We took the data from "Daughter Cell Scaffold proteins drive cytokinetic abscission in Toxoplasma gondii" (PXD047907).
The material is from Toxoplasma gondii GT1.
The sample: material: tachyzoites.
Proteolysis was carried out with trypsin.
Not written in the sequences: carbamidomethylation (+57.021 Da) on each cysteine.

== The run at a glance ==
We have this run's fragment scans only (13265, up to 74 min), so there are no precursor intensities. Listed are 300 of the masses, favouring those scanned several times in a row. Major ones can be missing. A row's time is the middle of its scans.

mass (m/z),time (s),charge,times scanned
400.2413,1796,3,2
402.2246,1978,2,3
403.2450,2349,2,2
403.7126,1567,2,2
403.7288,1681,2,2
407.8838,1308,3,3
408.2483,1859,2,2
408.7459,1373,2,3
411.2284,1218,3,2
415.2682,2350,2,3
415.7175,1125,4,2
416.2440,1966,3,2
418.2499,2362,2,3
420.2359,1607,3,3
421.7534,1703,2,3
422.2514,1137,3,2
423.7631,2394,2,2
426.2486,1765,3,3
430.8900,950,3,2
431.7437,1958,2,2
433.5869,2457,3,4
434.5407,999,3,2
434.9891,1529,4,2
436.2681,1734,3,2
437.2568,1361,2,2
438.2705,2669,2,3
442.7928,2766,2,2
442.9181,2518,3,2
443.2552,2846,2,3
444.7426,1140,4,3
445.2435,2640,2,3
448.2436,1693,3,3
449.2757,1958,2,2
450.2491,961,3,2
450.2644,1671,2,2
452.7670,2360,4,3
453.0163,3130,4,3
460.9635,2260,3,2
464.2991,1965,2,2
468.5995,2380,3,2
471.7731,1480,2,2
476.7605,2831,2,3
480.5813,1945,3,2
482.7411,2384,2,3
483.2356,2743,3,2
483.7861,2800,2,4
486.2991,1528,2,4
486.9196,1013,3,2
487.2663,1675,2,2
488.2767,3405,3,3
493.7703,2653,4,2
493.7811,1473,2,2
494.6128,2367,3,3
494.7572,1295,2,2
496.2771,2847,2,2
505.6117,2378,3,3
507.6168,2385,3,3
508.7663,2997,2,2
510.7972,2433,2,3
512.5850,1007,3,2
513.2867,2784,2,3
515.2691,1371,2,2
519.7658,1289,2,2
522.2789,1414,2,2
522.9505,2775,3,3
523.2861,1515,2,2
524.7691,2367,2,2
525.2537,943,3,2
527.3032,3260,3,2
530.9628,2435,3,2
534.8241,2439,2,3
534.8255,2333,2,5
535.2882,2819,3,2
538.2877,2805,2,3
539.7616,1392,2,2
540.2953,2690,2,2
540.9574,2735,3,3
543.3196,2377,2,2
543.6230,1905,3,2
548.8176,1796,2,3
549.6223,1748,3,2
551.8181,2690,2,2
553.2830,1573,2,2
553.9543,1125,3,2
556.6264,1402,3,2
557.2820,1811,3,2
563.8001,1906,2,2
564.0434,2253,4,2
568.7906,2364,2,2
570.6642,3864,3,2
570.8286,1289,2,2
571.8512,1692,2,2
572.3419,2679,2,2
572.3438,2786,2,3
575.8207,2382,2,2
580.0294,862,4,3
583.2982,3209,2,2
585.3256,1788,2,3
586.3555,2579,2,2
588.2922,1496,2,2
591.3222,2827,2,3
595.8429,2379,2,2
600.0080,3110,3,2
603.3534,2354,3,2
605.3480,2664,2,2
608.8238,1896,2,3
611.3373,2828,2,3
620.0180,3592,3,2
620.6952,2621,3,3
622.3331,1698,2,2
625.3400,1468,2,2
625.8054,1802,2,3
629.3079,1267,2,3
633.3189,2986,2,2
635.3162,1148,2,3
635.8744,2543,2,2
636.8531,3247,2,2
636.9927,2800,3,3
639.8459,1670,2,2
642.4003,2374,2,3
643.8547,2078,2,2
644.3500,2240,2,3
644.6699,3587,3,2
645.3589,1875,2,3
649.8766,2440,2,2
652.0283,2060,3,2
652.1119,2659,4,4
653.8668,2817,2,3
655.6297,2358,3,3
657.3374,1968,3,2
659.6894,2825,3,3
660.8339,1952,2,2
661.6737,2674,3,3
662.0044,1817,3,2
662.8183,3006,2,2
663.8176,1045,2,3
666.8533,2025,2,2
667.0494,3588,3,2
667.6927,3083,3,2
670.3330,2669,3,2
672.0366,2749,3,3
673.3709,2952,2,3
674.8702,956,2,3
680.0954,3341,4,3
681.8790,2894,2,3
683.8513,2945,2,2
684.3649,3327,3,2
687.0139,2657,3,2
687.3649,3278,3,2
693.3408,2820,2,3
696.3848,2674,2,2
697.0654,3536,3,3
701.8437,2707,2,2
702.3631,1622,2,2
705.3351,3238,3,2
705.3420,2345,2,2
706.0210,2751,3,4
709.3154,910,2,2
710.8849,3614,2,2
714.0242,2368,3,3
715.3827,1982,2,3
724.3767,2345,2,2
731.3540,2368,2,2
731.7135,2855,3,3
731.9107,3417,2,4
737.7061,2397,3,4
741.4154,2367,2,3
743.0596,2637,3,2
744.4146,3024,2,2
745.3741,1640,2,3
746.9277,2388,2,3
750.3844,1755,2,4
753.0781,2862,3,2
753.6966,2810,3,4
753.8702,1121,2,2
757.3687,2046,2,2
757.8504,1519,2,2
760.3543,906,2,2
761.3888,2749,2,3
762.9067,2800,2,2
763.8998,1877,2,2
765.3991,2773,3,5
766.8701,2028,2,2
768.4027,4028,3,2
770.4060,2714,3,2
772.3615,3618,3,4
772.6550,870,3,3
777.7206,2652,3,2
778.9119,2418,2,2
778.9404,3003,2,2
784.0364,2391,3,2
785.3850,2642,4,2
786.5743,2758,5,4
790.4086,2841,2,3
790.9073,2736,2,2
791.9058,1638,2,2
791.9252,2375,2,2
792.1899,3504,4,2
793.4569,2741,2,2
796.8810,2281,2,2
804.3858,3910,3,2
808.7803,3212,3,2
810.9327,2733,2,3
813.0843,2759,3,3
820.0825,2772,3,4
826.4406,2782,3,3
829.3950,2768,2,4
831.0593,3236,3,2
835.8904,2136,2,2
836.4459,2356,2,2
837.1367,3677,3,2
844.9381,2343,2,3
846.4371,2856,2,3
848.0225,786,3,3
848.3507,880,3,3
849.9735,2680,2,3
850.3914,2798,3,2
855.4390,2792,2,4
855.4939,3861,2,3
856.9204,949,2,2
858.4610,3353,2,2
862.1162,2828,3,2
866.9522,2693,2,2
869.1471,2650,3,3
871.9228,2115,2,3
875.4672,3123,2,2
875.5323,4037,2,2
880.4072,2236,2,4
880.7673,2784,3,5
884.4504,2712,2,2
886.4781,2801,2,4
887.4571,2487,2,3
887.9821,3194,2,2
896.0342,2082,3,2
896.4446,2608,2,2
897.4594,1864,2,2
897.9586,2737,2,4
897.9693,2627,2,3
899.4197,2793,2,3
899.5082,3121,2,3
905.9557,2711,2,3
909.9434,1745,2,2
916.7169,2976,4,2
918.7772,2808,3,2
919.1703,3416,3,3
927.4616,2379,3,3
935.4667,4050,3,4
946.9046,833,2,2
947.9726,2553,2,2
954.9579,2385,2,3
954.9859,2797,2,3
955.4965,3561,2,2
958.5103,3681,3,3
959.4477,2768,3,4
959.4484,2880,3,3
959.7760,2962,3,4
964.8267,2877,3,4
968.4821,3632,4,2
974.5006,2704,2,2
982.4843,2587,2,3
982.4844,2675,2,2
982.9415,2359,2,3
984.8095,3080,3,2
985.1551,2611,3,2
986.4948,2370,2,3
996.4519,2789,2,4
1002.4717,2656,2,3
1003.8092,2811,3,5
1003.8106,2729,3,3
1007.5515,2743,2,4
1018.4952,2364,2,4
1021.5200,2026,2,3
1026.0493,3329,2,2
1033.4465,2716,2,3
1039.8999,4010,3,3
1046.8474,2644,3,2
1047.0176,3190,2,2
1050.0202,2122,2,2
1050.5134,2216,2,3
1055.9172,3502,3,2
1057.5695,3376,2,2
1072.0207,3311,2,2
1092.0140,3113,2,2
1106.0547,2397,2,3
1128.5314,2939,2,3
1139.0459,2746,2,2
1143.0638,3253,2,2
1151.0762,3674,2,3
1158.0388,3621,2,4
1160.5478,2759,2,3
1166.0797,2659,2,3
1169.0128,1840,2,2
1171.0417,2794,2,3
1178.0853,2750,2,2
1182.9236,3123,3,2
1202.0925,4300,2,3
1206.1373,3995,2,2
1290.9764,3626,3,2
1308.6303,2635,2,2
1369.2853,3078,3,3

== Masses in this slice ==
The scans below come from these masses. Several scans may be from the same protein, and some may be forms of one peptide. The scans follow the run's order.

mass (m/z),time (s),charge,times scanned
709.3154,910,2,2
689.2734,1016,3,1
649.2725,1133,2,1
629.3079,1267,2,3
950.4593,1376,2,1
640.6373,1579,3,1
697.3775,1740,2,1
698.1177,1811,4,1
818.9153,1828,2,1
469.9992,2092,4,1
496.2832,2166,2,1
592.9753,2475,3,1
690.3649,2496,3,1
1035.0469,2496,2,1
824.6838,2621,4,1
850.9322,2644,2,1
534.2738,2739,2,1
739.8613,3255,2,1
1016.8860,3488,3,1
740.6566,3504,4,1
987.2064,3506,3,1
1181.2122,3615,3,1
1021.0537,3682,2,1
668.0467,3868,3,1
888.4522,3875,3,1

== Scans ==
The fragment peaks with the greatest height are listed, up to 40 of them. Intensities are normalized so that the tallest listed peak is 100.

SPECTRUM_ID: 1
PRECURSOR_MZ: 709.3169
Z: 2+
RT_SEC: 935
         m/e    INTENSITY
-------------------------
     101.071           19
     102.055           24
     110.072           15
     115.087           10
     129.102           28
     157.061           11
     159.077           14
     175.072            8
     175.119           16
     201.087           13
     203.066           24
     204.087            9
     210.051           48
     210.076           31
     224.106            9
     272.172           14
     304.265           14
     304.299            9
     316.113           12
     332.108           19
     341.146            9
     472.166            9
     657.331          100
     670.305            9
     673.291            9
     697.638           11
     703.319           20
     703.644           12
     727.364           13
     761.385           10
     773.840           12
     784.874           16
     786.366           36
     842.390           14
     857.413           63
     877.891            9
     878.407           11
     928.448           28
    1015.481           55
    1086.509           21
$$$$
Proposed peptide: SDEASAAEPQGEAR 0.99
Source protein: Sel1 repeat-containing protein (TGGT1_254490, S7UN37)
Fragment assignments: 657.331: y_6, 857.413: y_8, 1015.481: y_10, 786.366: y_7, 928.448: y_9, 203.066: b_2, 102.055: Imm-E, 1086.509: y_11, 101.071: Imm-Q, 332.108: b_3, 175.119: y_1, 159.077: internal AS, 201.087: internal EA, 316.113: internal DEA, 472.166: b_5-H2O, 175.072: a_2

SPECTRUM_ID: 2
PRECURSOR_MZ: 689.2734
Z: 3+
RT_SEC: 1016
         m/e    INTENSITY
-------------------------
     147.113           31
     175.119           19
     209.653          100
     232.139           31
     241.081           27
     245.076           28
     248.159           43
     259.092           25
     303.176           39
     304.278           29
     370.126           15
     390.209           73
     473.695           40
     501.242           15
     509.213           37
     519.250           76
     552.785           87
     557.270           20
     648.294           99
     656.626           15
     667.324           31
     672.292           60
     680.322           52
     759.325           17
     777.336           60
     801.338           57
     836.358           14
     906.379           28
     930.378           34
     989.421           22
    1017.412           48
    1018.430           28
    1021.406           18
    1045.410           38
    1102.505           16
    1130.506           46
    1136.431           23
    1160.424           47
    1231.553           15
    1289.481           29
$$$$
Proposed peptide: VREGDDEEDDEEEESAGR 0.99
Source protein: Uncharacterized protein (TGGT1_265470, S7VWC3)
Fragment assignments: 648.294: y_6, 519.250: y_5, 390.209: y_4, 672.292: b_6, 777.336: y_7, 801.338: b_7, 1017.412: a_9, 1160.424: b_10, 303.176: y_3, 1045.410: b_9, 930.378: b_8, 232.139: y_2, 1289.481: b_11, 245.076: internal DE, 906.379: y_8, 241.081: internal EE-H2O, 259.092: internal EE, 1136.431: y_10, 557.270: b_5, 175.119: y_1, 1021.406: y_9, 759.325: y_7-H2O, 501.242: y_5-H2O

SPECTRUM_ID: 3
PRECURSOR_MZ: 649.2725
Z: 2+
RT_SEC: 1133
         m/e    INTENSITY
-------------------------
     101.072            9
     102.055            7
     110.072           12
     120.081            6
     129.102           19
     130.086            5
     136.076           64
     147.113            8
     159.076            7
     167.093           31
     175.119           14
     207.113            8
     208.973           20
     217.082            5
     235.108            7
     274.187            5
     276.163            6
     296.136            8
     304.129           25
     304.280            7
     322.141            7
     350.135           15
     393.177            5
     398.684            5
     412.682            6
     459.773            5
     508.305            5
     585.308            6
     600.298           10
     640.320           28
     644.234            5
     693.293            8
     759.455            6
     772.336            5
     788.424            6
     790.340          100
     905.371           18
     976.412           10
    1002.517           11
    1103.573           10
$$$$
Proposed peptide: GTYADPGCAEEK 0.99
Source protein: Uncharacterized protein (TGGT1_234470, S7W4G9)
Fragment assignments: 790.340: y_7, 136.076: Imm-Y, 304.129: b_3-H2O, 129.102: y_1-H2O, 905.371: y_8, 350.135: internal YAD, 976.412: y_9, 693.293: y_6, 207.113: internal YA-CO, 147.113: y_1, 159.076: b_2, 322.141: b_3, 235.108: internal YA, 102.055: Imm-E, 772.336: y_7-H2O, 644.234: internal PGCAEE, 130.086: y_1-NH3, 393.177: b_4

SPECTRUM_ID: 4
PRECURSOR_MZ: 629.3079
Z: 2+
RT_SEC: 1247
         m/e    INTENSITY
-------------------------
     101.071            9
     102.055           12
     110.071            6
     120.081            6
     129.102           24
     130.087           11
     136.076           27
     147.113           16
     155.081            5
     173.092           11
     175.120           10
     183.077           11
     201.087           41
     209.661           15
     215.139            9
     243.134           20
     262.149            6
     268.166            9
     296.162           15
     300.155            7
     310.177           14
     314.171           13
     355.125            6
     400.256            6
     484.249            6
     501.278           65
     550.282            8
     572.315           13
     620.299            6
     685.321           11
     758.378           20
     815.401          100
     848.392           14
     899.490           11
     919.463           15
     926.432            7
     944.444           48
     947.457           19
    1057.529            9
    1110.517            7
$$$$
Proposed peptide: EALEGEGAPAASR 0.99
Source protein: RNA recognition motif-containing protein (TGGT1_294710, A0A125YVJ2)
Fragment assignments: 815.401: y_9, 501.278: y_5, 944.444: y_10, 201.087: b_2, 758.378: y_8, 243.134: internal LE, 296.162: b_3-H2O, 314.171: b_3, 572.315: y_6, 102.055: a_1, 183.077: b_2-H2O, 173.092: a_2, 175.120: y_1, 215.139: internal LE-CO, 1057.529: y_11, 926.432: y_10-H2O, 300.155: internal LEG, 620.299: prec-H2O(2+), 262.149: y_2, 484.249: y_5-NH3

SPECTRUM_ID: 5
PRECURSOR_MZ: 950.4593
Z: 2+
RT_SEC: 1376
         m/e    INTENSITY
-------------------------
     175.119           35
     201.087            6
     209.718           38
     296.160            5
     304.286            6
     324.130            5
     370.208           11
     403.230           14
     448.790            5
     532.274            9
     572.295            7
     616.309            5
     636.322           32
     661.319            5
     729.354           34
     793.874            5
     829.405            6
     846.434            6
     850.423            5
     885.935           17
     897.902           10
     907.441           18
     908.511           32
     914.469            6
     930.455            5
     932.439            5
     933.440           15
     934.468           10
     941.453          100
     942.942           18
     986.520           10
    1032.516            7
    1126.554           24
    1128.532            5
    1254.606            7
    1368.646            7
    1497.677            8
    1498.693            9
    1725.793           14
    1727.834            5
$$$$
Proposed peptide: EALEGEGAPAASREEVER 0.99
Source protein: RNA recognition motif-containing protein (TGGT1_294710, A0A125YVJ2)
Fragment assignments: 941.453: prec-H2O(2+), 175.119: y_1, 729.354: y_14(2+), 636.322: y_12(2+), 1126.554: y_10-NH3, 885.935: y_17(2+), 1725.793: b_17, 403.230: y_3, 1498.693: b_15 M+1, 532.274: y_4, 1497.677: b_15, 572.295: y_10(2+), 1368.646: b_14, 1254.606: y_12-NH3, 201.087: b_2, 793.874: y_15(2+), 661.319: y_5, 296.160: b_3-H2O, 850.423: y_16(2+)

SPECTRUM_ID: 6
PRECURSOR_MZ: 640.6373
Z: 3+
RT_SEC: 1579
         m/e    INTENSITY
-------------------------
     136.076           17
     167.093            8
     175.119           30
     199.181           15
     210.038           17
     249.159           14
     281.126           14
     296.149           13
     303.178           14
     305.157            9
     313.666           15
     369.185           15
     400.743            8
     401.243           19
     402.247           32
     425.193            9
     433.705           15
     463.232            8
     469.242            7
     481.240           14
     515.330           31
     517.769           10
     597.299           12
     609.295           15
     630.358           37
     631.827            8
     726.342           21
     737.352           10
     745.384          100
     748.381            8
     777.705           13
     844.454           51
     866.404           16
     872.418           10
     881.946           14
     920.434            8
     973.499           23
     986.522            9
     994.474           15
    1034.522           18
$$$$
Proposed peptide: no peptide assigned

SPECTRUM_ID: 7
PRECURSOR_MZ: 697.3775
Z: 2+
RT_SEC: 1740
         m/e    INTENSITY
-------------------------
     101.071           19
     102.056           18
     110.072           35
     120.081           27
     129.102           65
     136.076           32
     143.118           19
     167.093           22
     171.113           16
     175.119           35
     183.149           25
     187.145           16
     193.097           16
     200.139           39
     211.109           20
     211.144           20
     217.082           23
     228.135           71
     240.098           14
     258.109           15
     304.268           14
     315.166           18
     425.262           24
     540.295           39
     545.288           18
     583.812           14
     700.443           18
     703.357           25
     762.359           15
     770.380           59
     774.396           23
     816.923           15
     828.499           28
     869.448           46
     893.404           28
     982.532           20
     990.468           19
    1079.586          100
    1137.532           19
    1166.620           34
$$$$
Proposed peptide: NLSPLVTEDHIR 0.99
Source protein: RNA recognition motif-containing protein (TGGT1_294710, A0A125YVJ2)
Fragment assignments: 1079.586: y_9, 228.135: b_2, 770.380: y_6, 869.448: y_7, 200.139: a_2, 175.119: y_1, 110.072: Imm-H, 1166.620: y_10, 183.149: internal PL-CO, 425.262: y_3, 211.109: b_2-NH3, 211.144: internal PL, 982.532: y_8, 102.056: Imm-E, 315.166: b_3, 583.812: y_10(2+)

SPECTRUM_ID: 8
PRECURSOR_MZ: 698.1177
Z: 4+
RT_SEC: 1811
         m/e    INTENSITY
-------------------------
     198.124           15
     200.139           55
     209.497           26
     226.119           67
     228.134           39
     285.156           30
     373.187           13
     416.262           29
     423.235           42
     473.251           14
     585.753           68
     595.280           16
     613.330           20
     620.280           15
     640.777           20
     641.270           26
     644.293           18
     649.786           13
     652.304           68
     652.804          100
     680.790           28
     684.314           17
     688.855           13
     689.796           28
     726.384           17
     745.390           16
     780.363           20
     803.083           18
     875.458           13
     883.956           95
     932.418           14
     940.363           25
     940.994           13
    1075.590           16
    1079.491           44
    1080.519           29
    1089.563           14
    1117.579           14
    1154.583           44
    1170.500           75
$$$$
Proposed peptide: NLGVTAGPEALPSGDKKPTGPAAEN[Deamidated]GLAR 0.80
Source protein: RNA recognition motif-containing protein (TGGT1_294710, A0A125YVJ2), if the peptide is right
Fragment assignments: 883.956: y_18(2+), 226.119: internal AGP, 200.139: a_2, 1154.583: y_12, 228.134: b_2, 285.156: b_3, 416.262: y_4, 613.330: b_7, 726.384: y_22(3+), 745.390: y_23(3+), 1117.579: y_23(2+)

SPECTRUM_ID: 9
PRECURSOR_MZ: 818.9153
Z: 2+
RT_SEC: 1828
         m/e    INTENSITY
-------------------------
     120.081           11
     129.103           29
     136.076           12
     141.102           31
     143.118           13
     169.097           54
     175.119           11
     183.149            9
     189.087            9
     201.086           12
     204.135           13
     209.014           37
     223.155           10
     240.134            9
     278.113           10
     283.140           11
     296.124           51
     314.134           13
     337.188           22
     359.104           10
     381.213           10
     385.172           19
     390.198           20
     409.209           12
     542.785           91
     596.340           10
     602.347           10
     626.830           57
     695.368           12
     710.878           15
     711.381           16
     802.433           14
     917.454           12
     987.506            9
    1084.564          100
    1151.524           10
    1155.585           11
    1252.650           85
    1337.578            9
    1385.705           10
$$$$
Proposed peptide: DTPAPAPGQAELVGEGK 0.99
Source protein: N-acetyltransferase B complex (NatB) non catalytic subunit (TGGT1_203750, S7UV91)
Fragment assignments: 1084.564: y_11, 542.785: y_11(2+), 1252.650: y_13, 626.830: y_13(2+), 169.097: internal PA, 296.124: b_3-H2O, 141.102: internal PA-CO, 129.103: y_1-H2O, 337.188: internal PAPA, 390.198: y_4, 385.172: b_4, 711.381: y_15(2+) M+1, 710.878: y_15(2+), 802.433: y_8, 204.135: y_2, 314.134: b_3, 201.086: internal AE, 283.140: internal PGQ, 1155.585: y_12, 602.347: y_6, 987.506: y_10, 189.087: a_2, 240.134: internal APA

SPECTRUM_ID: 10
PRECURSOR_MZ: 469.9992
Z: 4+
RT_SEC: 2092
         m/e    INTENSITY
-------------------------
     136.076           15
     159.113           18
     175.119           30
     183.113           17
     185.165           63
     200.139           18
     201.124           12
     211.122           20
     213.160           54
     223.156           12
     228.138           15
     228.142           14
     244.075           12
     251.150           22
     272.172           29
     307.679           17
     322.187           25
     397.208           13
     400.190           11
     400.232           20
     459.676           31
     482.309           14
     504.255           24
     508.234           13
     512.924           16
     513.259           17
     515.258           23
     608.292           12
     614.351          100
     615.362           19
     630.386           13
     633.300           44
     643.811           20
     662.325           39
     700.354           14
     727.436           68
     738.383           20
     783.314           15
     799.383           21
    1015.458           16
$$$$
Proposed peptide: LNIHLASLSEHFDQPR 0.99
Source protein: Uncharacterized protein (TGGT1_202568, S7UUL8)
Fragment assignments: 662.325: y_5, 175.119: y_1, 272.172: y_2, 322.187: internal HLA, 515.258: y_4, 799.383: y_6, 643.811: y_11(2+), 400.232: y_3, 200.139: a_2, 513.259: y_13(3+) M+1, 512.924: y_13(3+), 1015.458: y_8, 228.138: b_2, 700.354: y_12(2+), 508.234: y_8(2+), 608.292: y_10(2+)

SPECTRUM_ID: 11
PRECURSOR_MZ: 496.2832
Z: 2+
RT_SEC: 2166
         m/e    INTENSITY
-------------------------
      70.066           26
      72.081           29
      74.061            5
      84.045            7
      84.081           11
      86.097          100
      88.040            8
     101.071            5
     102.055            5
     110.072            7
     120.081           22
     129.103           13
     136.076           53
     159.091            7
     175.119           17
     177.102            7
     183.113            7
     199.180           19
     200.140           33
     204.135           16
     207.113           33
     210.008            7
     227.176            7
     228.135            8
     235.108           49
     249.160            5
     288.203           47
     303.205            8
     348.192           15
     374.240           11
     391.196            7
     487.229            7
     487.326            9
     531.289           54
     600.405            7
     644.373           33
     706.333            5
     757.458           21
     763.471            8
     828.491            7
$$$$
Proposed peptide: YALIGADLR 0.99
Source protein: [phosphatase 2A protein]-leucine-carboxy methyltransferase (TGGT1_237570, S7W5H7)
Fragment assignments: 86.097: Imm-L/I, 531.289: y_5, 136.076: Imm-Y, 235.108: b_2, 288.203: y_2, 207.113: a_2, 644.373: y_6, 757.458: y_7, 199.180: internal LI-CO, 175.119: y_1, 348.192: b_3, 88.040: Imm-D, 828.491: y_8, 227.176: internal LI

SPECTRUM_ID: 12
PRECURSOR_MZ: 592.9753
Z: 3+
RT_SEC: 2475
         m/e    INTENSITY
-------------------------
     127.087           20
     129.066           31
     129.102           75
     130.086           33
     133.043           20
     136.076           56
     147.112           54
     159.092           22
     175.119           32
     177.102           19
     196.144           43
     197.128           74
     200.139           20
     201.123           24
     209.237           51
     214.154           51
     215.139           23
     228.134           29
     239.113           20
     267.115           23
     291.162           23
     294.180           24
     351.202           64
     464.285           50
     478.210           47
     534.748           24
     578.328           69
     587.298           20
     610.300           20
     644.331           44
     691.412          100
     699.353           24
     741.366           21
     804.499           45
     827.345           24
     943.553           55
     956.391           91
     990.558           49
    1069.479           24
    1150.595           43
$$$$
Proposed peptide: QIFTHCGEILNIGFK 0.99
Source protein: RNA recognition motif-containing protein (TGGT1_294710, A0A125YVJ2)
Fragment assignments: 691.412: y_6, 956.391: b_8-NH3, 129.102: y_1-H2O, 578.328: y_5, 351.202: y_3, 147.112: y_1, 214.154: a_2, 464.285: y_4, 990.558: y_9, 478.210: b_8-H2O(2+), 804.499: y_7, 644.331: y_11(2+), 1150.595: y_10, 130.086: y_1-NH3, 228.134: internal LN, 534.748: b_9-H2O(2+), 294.180: y_2, 1069.479: b_9-NH3, 827.345: b_7-NH3, 587.298: prec-NH3(3+), 239.113: internal TH, 133.043: Imm-C(cam), 200.139: internal LN-CO, 610.300: b_5-NH3

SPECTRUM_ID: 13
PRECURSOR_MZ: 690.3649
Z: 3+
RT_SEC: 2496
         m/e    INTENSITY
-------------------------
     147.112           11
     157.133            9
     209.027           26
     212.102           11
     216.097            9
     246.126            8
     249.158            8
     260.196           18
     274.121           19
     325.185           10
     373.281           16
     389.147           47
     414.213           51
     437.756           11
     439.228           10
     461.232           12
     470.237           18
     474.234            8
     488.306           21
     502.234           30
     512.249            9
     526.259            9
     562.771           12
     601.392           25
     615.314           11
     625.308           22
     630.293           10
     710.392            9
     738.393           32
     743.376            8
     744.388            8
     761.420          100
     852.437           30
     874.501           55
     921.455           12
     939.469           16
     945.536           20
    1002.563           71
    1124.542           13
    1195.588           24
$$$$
Proposed peptide: IYHPNINSQGAICLDILK 0.99
Source protein: Ubiquitin-conjugating enzyme subfamily protein (TGGT1_319870, S7UK71)
Fragment assignments: 761.420: y_6, 1002.563: y_9, 874.501: y_7, 414.213: b_3, 389.147: internal CLD, 738.393: b_6, 502.234: internal ICLD, 852.437: b_7, 601.392: y_5, 1195.588: b_11, 625.308: b_5, 488.306: y_4, 945.536: y_8, 274.121: internal IC, 470.237: b_8(2+), 260.196: y_2, 373.281: y_3, 939.469: b_8, 1124.542: b_10, 562.771: b_10(2+), 921.455: b_8-H2O, 461.232: b_8-H2O(2+), 147.112: y_1, 212.102: internal PN, 437.756: y_7(2+), 439.228: internal PNIN, 325.185: internal PNI, 526.259: internal PNINS, 216.097: internal SQ, 744.388: y_6-NH3, 246.126: internal IC-CO, 249.158: a_2

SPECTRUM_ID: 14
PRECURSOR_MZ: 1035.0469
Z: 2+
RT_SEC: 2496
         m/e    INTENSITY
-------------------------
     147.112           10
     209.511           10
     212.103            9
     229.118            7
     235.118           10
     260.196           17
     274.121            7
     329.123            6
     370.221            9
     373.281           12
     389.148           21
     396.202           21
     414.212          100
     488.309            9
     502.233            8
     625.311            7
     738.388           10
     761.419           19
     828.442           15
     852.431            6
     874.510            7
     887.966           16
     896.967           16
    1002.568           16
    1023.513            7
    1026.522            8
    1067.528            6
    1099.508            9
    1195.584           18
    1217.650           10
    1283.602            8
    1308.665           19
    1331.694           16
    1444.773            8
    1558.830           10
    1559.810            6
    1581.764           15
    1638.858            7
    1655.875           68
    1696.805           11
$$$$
Same neutral mass as scan 13, at another charge and at about the same time. The peaks in common include scan 13's b_11, y_1, y_2, y_3, y_4, y_6, y_7 and y_9.
Proposed peptide: IYHPNINSQGAICLDILK 0.99
Source protein: Ubiquitin-conjugating enzyme subfamily protein (TGGT1_319870, S7UK71)
Fragment assignments: 414.212: b_3, 1655.875: y_15, 389.148: internal CLD, 396.202: b_3-H2O, 1308.665: b_12, 761.419: y_6, 1195.584: b_11, 260.196: y_2, 887.966: y_16-H2O(2+), 1331.694: y_12, 896.967: y_16(2+), 1002.568: y_9, 1581.764: b_14, 828.442: y_15(2+), 373.281: y_3, 1696.805: b_15, 235.118: internal HP, 1217.650: y_11, 147.112: y_1, 1558.830: y_14, 738.388: b_6, 488.309: y_4, 212.103: internal PN, 502.233: internal ICLD, 1444.773: y_13, 1026.522: prec-NH3(2+), 1638.858: y_15-NH3, 874.510: y_7, 625.311: b_5, 229.118: internal LD, 274.121: internal IC, 852.431: b_7, 1067.528: b_9

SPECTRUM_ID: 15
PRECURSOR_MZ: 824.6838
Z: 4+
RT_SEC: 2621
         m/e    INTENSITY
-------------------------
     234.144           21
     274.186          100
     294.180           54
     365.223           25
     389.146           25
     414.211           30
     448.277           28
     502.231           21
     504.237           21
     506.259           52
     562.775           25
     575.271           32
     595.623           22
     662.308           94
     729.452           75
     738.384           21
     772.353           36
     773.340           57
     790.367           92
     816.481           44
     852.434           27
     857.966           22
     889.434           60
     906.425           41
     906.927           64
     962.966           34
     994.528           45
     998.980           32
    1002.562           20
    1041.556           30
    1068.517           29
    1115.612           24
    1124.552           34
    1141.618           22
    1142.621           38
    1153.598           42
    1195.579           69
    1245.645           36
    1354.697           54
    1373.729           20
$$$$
Relative to scan 14, the neutral mass is about 1226.63 Da heavier. Shared peaks include scan 14's b_3, b_6, b_7 and b_11. Moved by the same mass: scan 14's y_1 to 1373.729 (y_12 here).
Proposed peptide: IYHPNINSQGAICLDILKDQWSPALTISK 0.99
Source protein: Ubiquitin-conjugating enzyme subfamily protein (TGGT1_319870, S7UK71)
Fragment assignments: 729.452: y_7, 1195.579: b_11, 994.528: y_17(2+), 816.481: y_8, 1245.645: y_11, 1124.552: b_10, 414.211: b_3, 448.277: y_4, 852.434: b_7, 562.775: b_10(2+), 365.223: y_7(2+), 389.146: internal CLD, 857.966: y_15(2+), 234.144: y_2, 738.384: b_6, 502.231: internal ICLD, 1002.562: y_9, 1373.729: y_12

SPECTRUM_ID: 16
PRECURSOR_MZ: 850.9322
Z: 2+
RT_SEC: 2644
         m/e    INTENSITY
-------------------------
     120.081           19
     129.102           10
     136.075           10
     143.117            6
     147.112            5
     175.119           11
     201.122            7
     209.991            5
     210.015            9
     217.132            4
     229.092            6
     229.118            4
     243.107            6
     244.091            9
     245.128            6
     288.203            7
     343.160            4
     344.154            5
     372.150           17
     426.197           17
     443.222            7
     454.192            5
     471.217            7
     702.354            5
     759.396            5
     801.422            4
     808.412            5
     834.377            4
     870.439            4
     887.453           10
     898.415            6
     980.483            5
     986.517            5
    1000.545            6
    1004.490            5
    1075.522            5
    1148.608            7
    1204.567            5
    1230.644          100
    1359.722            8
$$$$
Proposed peptide: AGNEVPFVQAAEALER 0.90
Source protein: N-acetyltransferase B complex (NatB) non catalytic subunit (TGGT1_203750, S7UV91)
Fragment assignments: 1230.644: y_11, 120.081: Imm-F, 372.150: b_4, 175.119: y_1, 887.453: y_8, 244.091: internal NE, 443.222: a_5, 201.122: internal EV-CO, 471.217: b_5, 243.107: b_3, 245.128: internal PF, 759.396: y_7, 986.517: y_9, 454.192: b_5-NH3, 344.154: a_4, 343.160: internal NEV, 229.118: internal EV, 217.132: internal PF-CO

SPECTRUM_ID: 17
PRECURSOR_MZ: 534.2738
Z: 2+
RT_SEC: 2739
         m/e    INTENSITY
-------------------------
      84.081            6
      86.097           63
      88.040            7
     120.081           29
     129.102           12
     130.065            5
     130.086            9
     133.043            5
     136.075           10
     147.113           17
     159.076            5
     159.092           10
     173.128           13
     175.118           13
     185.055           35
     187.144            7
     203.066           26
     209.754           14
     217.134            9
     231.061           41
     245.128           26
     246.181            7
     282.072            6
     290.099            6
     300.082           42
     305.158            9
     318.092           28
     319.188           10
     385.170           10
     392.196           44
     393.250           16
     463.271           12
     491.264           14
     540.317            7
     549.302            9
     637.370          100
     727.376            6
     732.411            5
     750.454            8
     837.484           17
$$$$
Proposed peptide: DDSLPFFVK 0.99
Source protein: [phosphatase 2A protein]-leucine-carboxy methyltransferase (TGGT1_237570, S7W5H7)
Fragment assignments: 637.370: y_5, 86.097: Imm-L/I, 392.196: internal PFF, 300.082: b_3-H2O, 231.061: b_2, 120.081: Imm-F, 318.092: b_3, 245.128: internal PF, 203.066: a_2, 837.484: y_7, 147.113: y_1, 393.250: y_3, 491.264: internal PFFV, 129.102: y_1-H2O, 319.188: y_5(2+), 130.086: y_1-NH3, 217.134: internal PF-CO, 750.454: y_6, 540.317: y_4, 88.040: a_1, 246.181: y_2, 84.081: Imm-K-NH3, 290.099: a_3

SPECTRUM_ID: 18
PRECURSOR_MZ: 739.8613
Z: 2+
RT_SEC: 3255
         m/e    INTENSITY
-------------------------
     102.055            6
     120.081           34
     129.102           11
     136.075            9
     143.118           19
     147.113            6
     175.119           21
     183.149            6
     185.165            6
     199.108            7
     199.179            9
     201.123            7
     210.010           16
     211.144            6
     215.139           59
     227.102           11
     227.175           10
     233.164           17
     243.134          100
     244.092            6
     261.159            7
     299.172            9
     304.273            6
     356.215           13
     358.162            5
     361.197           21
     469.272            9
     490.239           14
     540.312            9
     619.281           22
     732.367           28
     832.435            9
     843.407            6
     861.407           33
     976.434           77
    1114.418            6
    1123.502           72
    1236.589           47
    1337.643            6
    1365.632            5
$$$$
Proposed peptide: LELFDELEEWR 0.99
Source protein: [phosphatase 2A protein]-leucine-carboxy methyltransferase (TGGT1_237570, S7W5H7)
Fragment assignments: 243.134: b_2, 976.434: y_7, 1123.502: y_8, 215.139: a_2, 1236.589: y_9, 120.081: Imm-F, 861.407: y_6, 732.367: y_5, 619.281: y_4, 175.119: y_1, 361.197: y_2, 233.164: internal LF-CO, 490.239: y_3, 356.215: b_3, 261.159: internal LF, 102.055: Imm-E, 1365.632: y_10, 358.162: internal DEL

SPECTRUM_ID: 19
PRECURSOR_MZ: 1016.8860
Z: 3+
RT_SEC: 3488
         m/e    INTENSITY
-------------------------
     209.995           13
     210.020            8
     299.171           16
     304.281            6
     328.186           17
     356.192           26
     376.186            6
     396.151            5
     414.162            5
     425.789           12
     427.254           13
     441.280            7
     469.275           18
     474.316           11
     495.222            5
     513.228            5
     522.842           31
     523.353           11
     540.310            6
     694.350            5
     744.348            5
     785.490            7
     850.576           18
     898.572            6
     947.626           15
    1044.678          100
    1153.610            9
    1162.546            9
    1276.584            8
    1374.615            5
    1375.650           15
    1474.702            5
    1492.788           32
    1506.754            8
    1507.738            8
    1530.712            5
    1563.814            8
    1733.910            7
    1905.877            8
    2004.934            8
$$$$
Proposed peptide: ESQSVVNFRDPDGVLFDVPPPPILAVLK 0.90
Source protein: RNA recognition motif-containing protein (TGGT1_294710, A0A125YVJ2)
Fragment assignments: 1044.678: y_10, 522.842: y_10(2+), 850.576: y_8, 947.626: y_9, 425.789: y_8(2+), 474.316: y_9(2+), 1162.546: b_10, 1905.877: b_17, 376.186: internal LFD, 1530.712: b_14, 513.228: b_5-H2O, 414.162: b_4-H2O, 1374.615: b_12, 744.348: b_7

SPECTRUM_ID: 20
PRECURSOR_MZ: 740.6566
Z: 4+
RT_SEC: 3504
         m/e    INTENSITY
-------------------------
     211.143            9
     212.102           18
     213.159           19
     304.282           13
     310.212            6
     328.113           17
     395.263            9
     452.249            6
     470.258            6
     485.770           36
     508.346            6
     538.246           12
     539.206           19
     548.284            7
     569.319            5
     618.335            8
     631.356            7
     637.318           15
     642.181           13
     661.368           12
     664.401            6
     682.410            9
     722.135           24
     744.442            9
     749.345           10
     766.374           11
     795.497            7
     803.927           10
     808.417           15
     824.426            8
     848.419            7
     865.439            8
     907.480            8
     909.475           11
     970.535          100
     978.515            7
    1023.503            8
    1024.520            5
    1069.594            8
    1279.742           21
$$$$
Proposed peptide: VLLSISSLLTDPNPDDPLVPEIAHLYK 0.90
Source protein: Ubiquitin-conjugating enzyme subfamily protein (TGGT1_319870, S7UK71)
Fragment assignments: 970.535: y_8, 485.770: y_8(2+), 1279.742: y_11, 539.206: internal PNPDD, 213.159: b_2, 212.102: internal PN, 328.113: internal PDD, 637.318: internal PDDPLV, 661.368: internal PEIAHL, 909.475: y_16(2+), 803.927: y_14(2+), 211.143: internal PL, 744.442: y_6, 682.410: b_7-H2O, 395.263: b_4-H2O, 1069.594: y_9, 795.497: b_8-H2O, 548.284: internal PEIAH, 631.356: y_5, 508.346: b_5-H2O, 310.212: internal PLV

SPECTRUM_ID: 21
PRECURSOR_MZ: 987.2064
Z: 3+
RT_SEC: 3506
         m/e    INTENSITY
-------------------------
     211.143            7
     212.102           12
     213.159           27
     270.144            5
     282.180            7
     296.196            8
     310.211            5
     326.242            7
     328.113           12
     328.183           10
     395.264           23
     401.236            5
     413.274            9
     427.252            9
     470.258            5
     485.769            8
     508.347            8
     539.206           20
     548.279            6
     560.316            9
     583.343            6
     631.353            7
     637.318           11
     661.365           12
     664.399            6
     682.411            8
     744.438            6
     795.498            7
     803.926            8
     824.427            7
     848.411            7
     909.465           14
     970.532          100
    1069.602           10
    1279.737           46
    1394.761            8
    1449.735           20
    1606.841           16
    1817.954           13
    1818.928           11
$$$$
Same neutral mass as scan 20, at another charge and at about the same time. Shared peaks include that scan's y_5, y_6, y_8, y_8(2+), y_9, y_11, y_14(2+) and y_16(2+).
Proposed peptide: VLLSISSLLTDPNPDDPLVPEIAHLYK 0.90
Source protein: Ubiquitin-conjugating enzyme subfamily protein (TGGT1_319870, S7UK71)
Fragment assignments: 970.532: y_8, 1279.737: y_11, 213.159: b_2, 395.264: b_4-H2O, 539.206: internal PNPDD, 1606.841: y_14, 909.465: y_16(2+), 661.365: internal PEIAHL, 328.113: internal PDD, 212.102: internal PN, 637.318: internal PDDPLV, 1069.602: y_9, 413.274: b_4, 560.316: y_4, 485.769: y_8(2+), 508.347: b_5-H2O, 1394.761: y_12, 803.926: y_14(2+), 682.411: b_7-H2O, 795.498: b_8-H2O, 631.353: y_5, 326.242: b_3, 211.143: internal PL, 744.438: y_6, 548.279: internal PEIAH, 401.236: internal LSIS, 310.211: internal PLV

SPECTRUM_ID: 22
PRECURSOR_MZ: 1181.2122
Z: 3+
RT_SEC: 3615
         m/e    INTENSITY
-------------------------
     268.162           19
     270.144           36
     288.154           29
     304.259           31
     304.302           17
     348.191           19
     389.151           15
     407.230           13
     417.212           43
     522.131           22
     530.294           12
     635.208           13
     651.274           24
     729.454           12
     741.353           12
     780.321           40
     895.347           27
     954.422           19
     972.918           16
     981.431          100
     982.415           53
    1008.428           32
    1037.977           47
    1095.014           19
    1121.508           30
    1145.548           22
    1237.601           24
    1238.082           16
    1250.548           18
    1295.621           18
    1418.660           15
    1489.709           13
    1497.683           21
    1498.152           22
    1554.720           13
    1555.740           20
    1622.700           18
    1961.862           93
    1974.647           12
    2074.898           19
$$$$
Proposed peptide: TVSFLCDMDIATLLPQDFSHEILDESCQEK 0.90
Source protein: SAG-related sequence SRS52A (TGGT1_315320, S7UMK1)
Fragment assignments: 981.431: y_16(2+), 1961.862: y_16, 1037.977: y_17(2+), 417.212: b_4-H2O, 780.321: y_6, 270.144: b_3-H2O, 1008.428: y_8, 1121.508: y_9, 288.154: b_3, 895.347: y_7, 651.274: y_5, 522.131: internal CDMD, 1497.683: y_25(2+), 348.191: internal SFL, 954.422: b_8, 2074.898: y_17, 1250.548: y_10, 972.918: y_16-NH3(2+), 389.151: internal LCD, 1489.709: b_26(2+), 530.294: b_5-H2O

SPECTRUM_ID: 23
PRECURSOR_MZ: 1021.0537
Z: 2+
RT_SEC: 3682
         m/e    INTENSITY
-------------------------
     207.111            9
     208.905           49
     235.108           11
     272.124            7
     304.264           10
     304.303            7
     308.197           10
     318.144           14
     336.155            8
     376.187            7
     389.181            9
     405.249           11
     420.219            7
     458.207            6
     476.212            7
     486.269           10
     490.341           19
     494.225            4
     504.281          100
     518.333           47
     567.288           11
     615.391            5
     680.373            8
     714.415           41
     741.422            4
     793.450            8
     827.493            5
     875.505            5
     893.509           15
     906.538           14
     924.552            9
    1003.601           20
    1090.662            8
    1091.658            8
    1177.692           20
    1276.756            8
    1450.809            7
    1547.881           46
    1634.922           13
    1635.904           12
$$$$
Proposed peptide: SFTASPSSVSALLLLFSASR 0.99
Source protein: N-acetyltransferase B complex (NatB) non catalytic subunit (TGGT1_203750, S7UV91)
Fragment assignments: 1547.881: y_15, 1177.692: y_11, 318.144: b_3-H2O, 906.538: y_8, 1634.922: y_16, 567.288: y_5, 235.108: b_2, 389.181: b_4-H2O, 207.111: a_2, 1091.658: y_10 M+1, 793.450: y_7, 1276.756: y_12, 680.373: y_6, 336.155: b_3, 1090.662: y_10, 272.124: internal SPS, 476.212: b_5-H2O, 1450.809: y_14, 420.219: y_4, 494.225: b_5

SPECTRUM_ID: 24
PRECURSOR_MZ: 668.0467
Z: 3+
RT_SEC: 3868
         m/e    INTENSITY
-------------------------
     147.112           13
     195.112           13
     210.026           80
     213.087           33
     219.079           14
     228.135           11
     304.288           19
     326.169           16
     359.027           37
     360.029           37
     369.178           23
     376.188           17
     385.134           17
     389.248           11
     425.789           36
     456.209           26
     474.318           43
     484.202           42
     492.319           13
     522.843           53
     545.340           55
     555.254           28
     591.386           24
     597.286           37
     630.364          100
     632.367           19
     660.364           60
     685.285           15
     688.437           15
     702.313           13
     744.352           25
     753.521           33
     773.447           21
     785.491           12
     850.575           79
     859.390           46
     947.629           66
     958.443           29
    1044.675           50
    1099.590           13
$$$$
Relative to scan 19, this peptide measures about 1046.52 Da lighter. Recurring here: that scan's y_8, y_8(2+), y_9, y_9(2+), y_10 and y_10(2+). Shifted by that mass: that scan's b_14 to 484.202 (b_5 here).
Proposed peptide: DPDGVLFDVPPPPILAVLK 0.99
Source protein: RNA recognition motif-containing protein (TGGT1_294710, A0A125YVJ2)
Fragment assignments: 850.575: y_8, 947.629: y_9, 522.843: y_10(2+), 1044.675: y_10, 859.390: b_8, 474.318: y_9(2+), 484.202: b_5, 597.286: b_6, 425.789: y_8(2+), 213.087: b_2, 753.521: y_7, 958.443: b_9, 456.209: a_5, 744.352: b_7, 591.386: internal PPILAV, 369.178: internal PDGV, 376.188: internal LFD, 385.134: b_4, 147.112: y_1, 195.112: internal PP, 492.319: internal PPILA

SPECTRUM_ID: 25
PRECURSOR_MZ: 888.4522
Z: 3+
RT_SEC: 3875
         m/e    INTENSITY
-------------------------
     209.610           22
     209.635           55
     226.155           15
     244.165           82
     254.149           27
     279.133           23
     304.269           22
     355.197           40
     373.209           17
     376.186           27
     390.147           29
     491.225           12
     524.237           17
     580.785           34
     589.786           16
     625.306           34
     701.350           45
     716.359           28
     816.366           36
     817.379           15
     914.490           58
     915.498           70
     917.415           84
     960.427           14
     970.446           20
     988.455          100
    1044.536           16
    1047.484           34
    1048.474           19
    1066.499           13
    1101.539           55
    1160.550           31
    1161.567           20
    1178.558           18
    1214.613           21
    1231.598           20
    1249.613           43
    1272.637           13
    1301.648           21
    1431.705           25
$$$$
Proposed peptide: AGASGFSADLTSLALSLLATDGAEAEPK 0.90
Source protein: N-acetyltransferase B complex (NatB) non catalytic subunit (TGGT1_203750, S7UV91)
Fragment assignments: 988.455: y_10, 917.415: y_9, 244.165: y_2, 1101.539: y_11, 701.350: y_7, 1249.613: b_14, 355.197: y_3-H2O, 816.366: y_8, 1047.484: b_12-H2O, 1160.550: b_13-H2O, 1431.705: b_16-H2O, 1214.613: y_12, 1301.648: y_13, 970.446: y_10-H2O, 1231.598: b_14-H2O, 1178.558: b_13, 373.209: y_3, 226.155: y_2-H2O, 960.427: b_11-H2O, 491.225: b_6

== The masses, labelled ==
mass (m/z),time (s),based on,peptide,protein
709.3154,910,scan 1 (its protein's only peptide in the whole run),SDEASAAEPQGEAR,Sel1 repeat-containing protein (S7UN37) (rests on one peptide)
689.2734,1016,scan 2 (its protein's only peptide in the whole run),VREGDDEEDDEEEESAGR,Uncharacterized protein (S7VWC3) (rests on one peptide)
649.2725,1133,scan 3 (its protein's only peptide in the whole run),GTYADPGCAEEK,Uncharacterized protein (S7W4G9) (rests on one peptide)
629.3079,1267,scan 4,EALEGEGAPAASR,RNA recognition motif-containing protein (A0A125YVJ2)
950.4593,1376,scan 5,EALEGEGAPAASREEVER,RNA recognition motif-containing protein (A0A125YVJ2)
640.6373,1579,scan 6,unlabelled,-
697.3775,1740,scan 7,NLSPLVTEDHIR,RNA recognition motif-containing protein (A0A125YVJ2)
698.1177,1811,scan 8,NLGVTAGPEALPSGDKKPTGPAAEN[Deamidated]GLAR (uncertain),"RNA recognition motif-containing protein (A0A125YVJ2), if the peptide is right"
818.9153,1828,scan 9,DTPAPAPGQAELVGEGK,N-acetyltransferase B complex (NatB) non catalytic subunit (S7UV91)
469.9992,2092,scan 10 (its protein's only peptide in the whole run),LNIHLASLSEHFDQPR,Uncharacterized protein (S7UUL8) (rests on one peptide)
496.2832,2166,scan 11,YALIGADLR,[phosphatase 2A protein]-leucine-carboxy methyltransferase (S7W5H7)
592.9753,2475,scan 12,QIFTHCGEILNIGFK,RNA recognition motif-containing protein (A0A125YVJ2)
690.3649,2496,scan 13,IYHPNINSQGAICLDILK,Ubiquitin-conjugating enzyme subfamily protein (S7UK71)
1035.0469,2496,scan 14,IYHPNINSQGAICLDILK,Ubiquitin-conjugating enzyme subfamily protein (S7UK71)
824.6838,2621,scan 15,IYHPNINSQGAICLDILKDQWSPALTISK,Ubiquitin-conjugating enzyme subfamily protein (S7UK71)
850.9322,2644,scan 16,AGNEVPFVQAAEALER,N-acetyltransferase B complex (NatB) non catalytic subunit (S7UV91)
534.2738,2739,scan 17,DDSLPFFVK,[phosphatase 2A protein]-leucine-carboxy methyltransferase (S7W5H7)
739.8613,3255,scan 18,LELFDELEEWR,[phosphatase 2A protein]-leucine-carboxy methyltransferase (S7W5H7)
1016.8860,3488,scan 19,ESQSVVNFRDPDGVLFDVPPPPILAVLK,RNA recognition motif-containing protein (A0A125YVJ2)
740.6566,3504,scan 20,VLLSISSLLTDPNPDDPLVPEIAHLYK,Ubiquitin-conjugating enzyme subfamily protein (S7UK71)
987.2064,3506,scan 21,VLLSISSLLTDPNPDDPLVPEIAHLYK,Ubiquitin-conjugating enzyme subfamily protein (S7UK71)
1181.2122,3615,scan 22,TVSFLCDMDIATLLPQDFSHEILDESCQEK,SAG-related sequence SRS52A (S7UMK1)
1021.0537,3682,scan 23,SFTASPSSVSALLLLFSASR,N-acetyltransferase B complex (NatB) non catalytic subunit (S7UV91)
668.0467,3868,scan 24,DPDGVLFDVPPPPILAVLK,RNA recognition motif-containing protein (A0A125YVJ2)
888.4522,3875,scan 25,AGASGFSADLTSLALSLLATDGAEAEPK,N-acetyltransferase B complex (NatB) non catalytic subunit (S7UV91)

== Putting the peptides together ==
- Scans 4, 5, 7, 12, 19 and 24: 6 peptides of RNA recognition motif-containing protein (TGGT1_294710, A0A125YVJ2). These scans cover residues 27-53, 348-375 and 1083-1100 of its 1151 residues. Scan 8 may belong here too.
- Scans 9, 16, 23 and 25: 4 peptides of N-acetyltransferase B complex (NatB) non catalytic subunit (TGGT1_203750, S7UV91). These scans cover residues 525-541, 736-755, 760-787 and 854-869 of its 1382 residues.
- Scans 11, 17 and 18: 3 peptides of [phosphatase 2A protein]-leucine-carboxy methyltransferase (TGGT1_237570, S7W5H7). These scans cover residues 91-99, 261-269 and 398-408 of its 449 residues.
- Scans 13, 14, 15, 20 and 21: 3 peptides of Ubiquitin-conjugating enzyme subfamily protein (TGGT1_319870, S7UK71). These scans cover residues 237-292 of its 311 residues.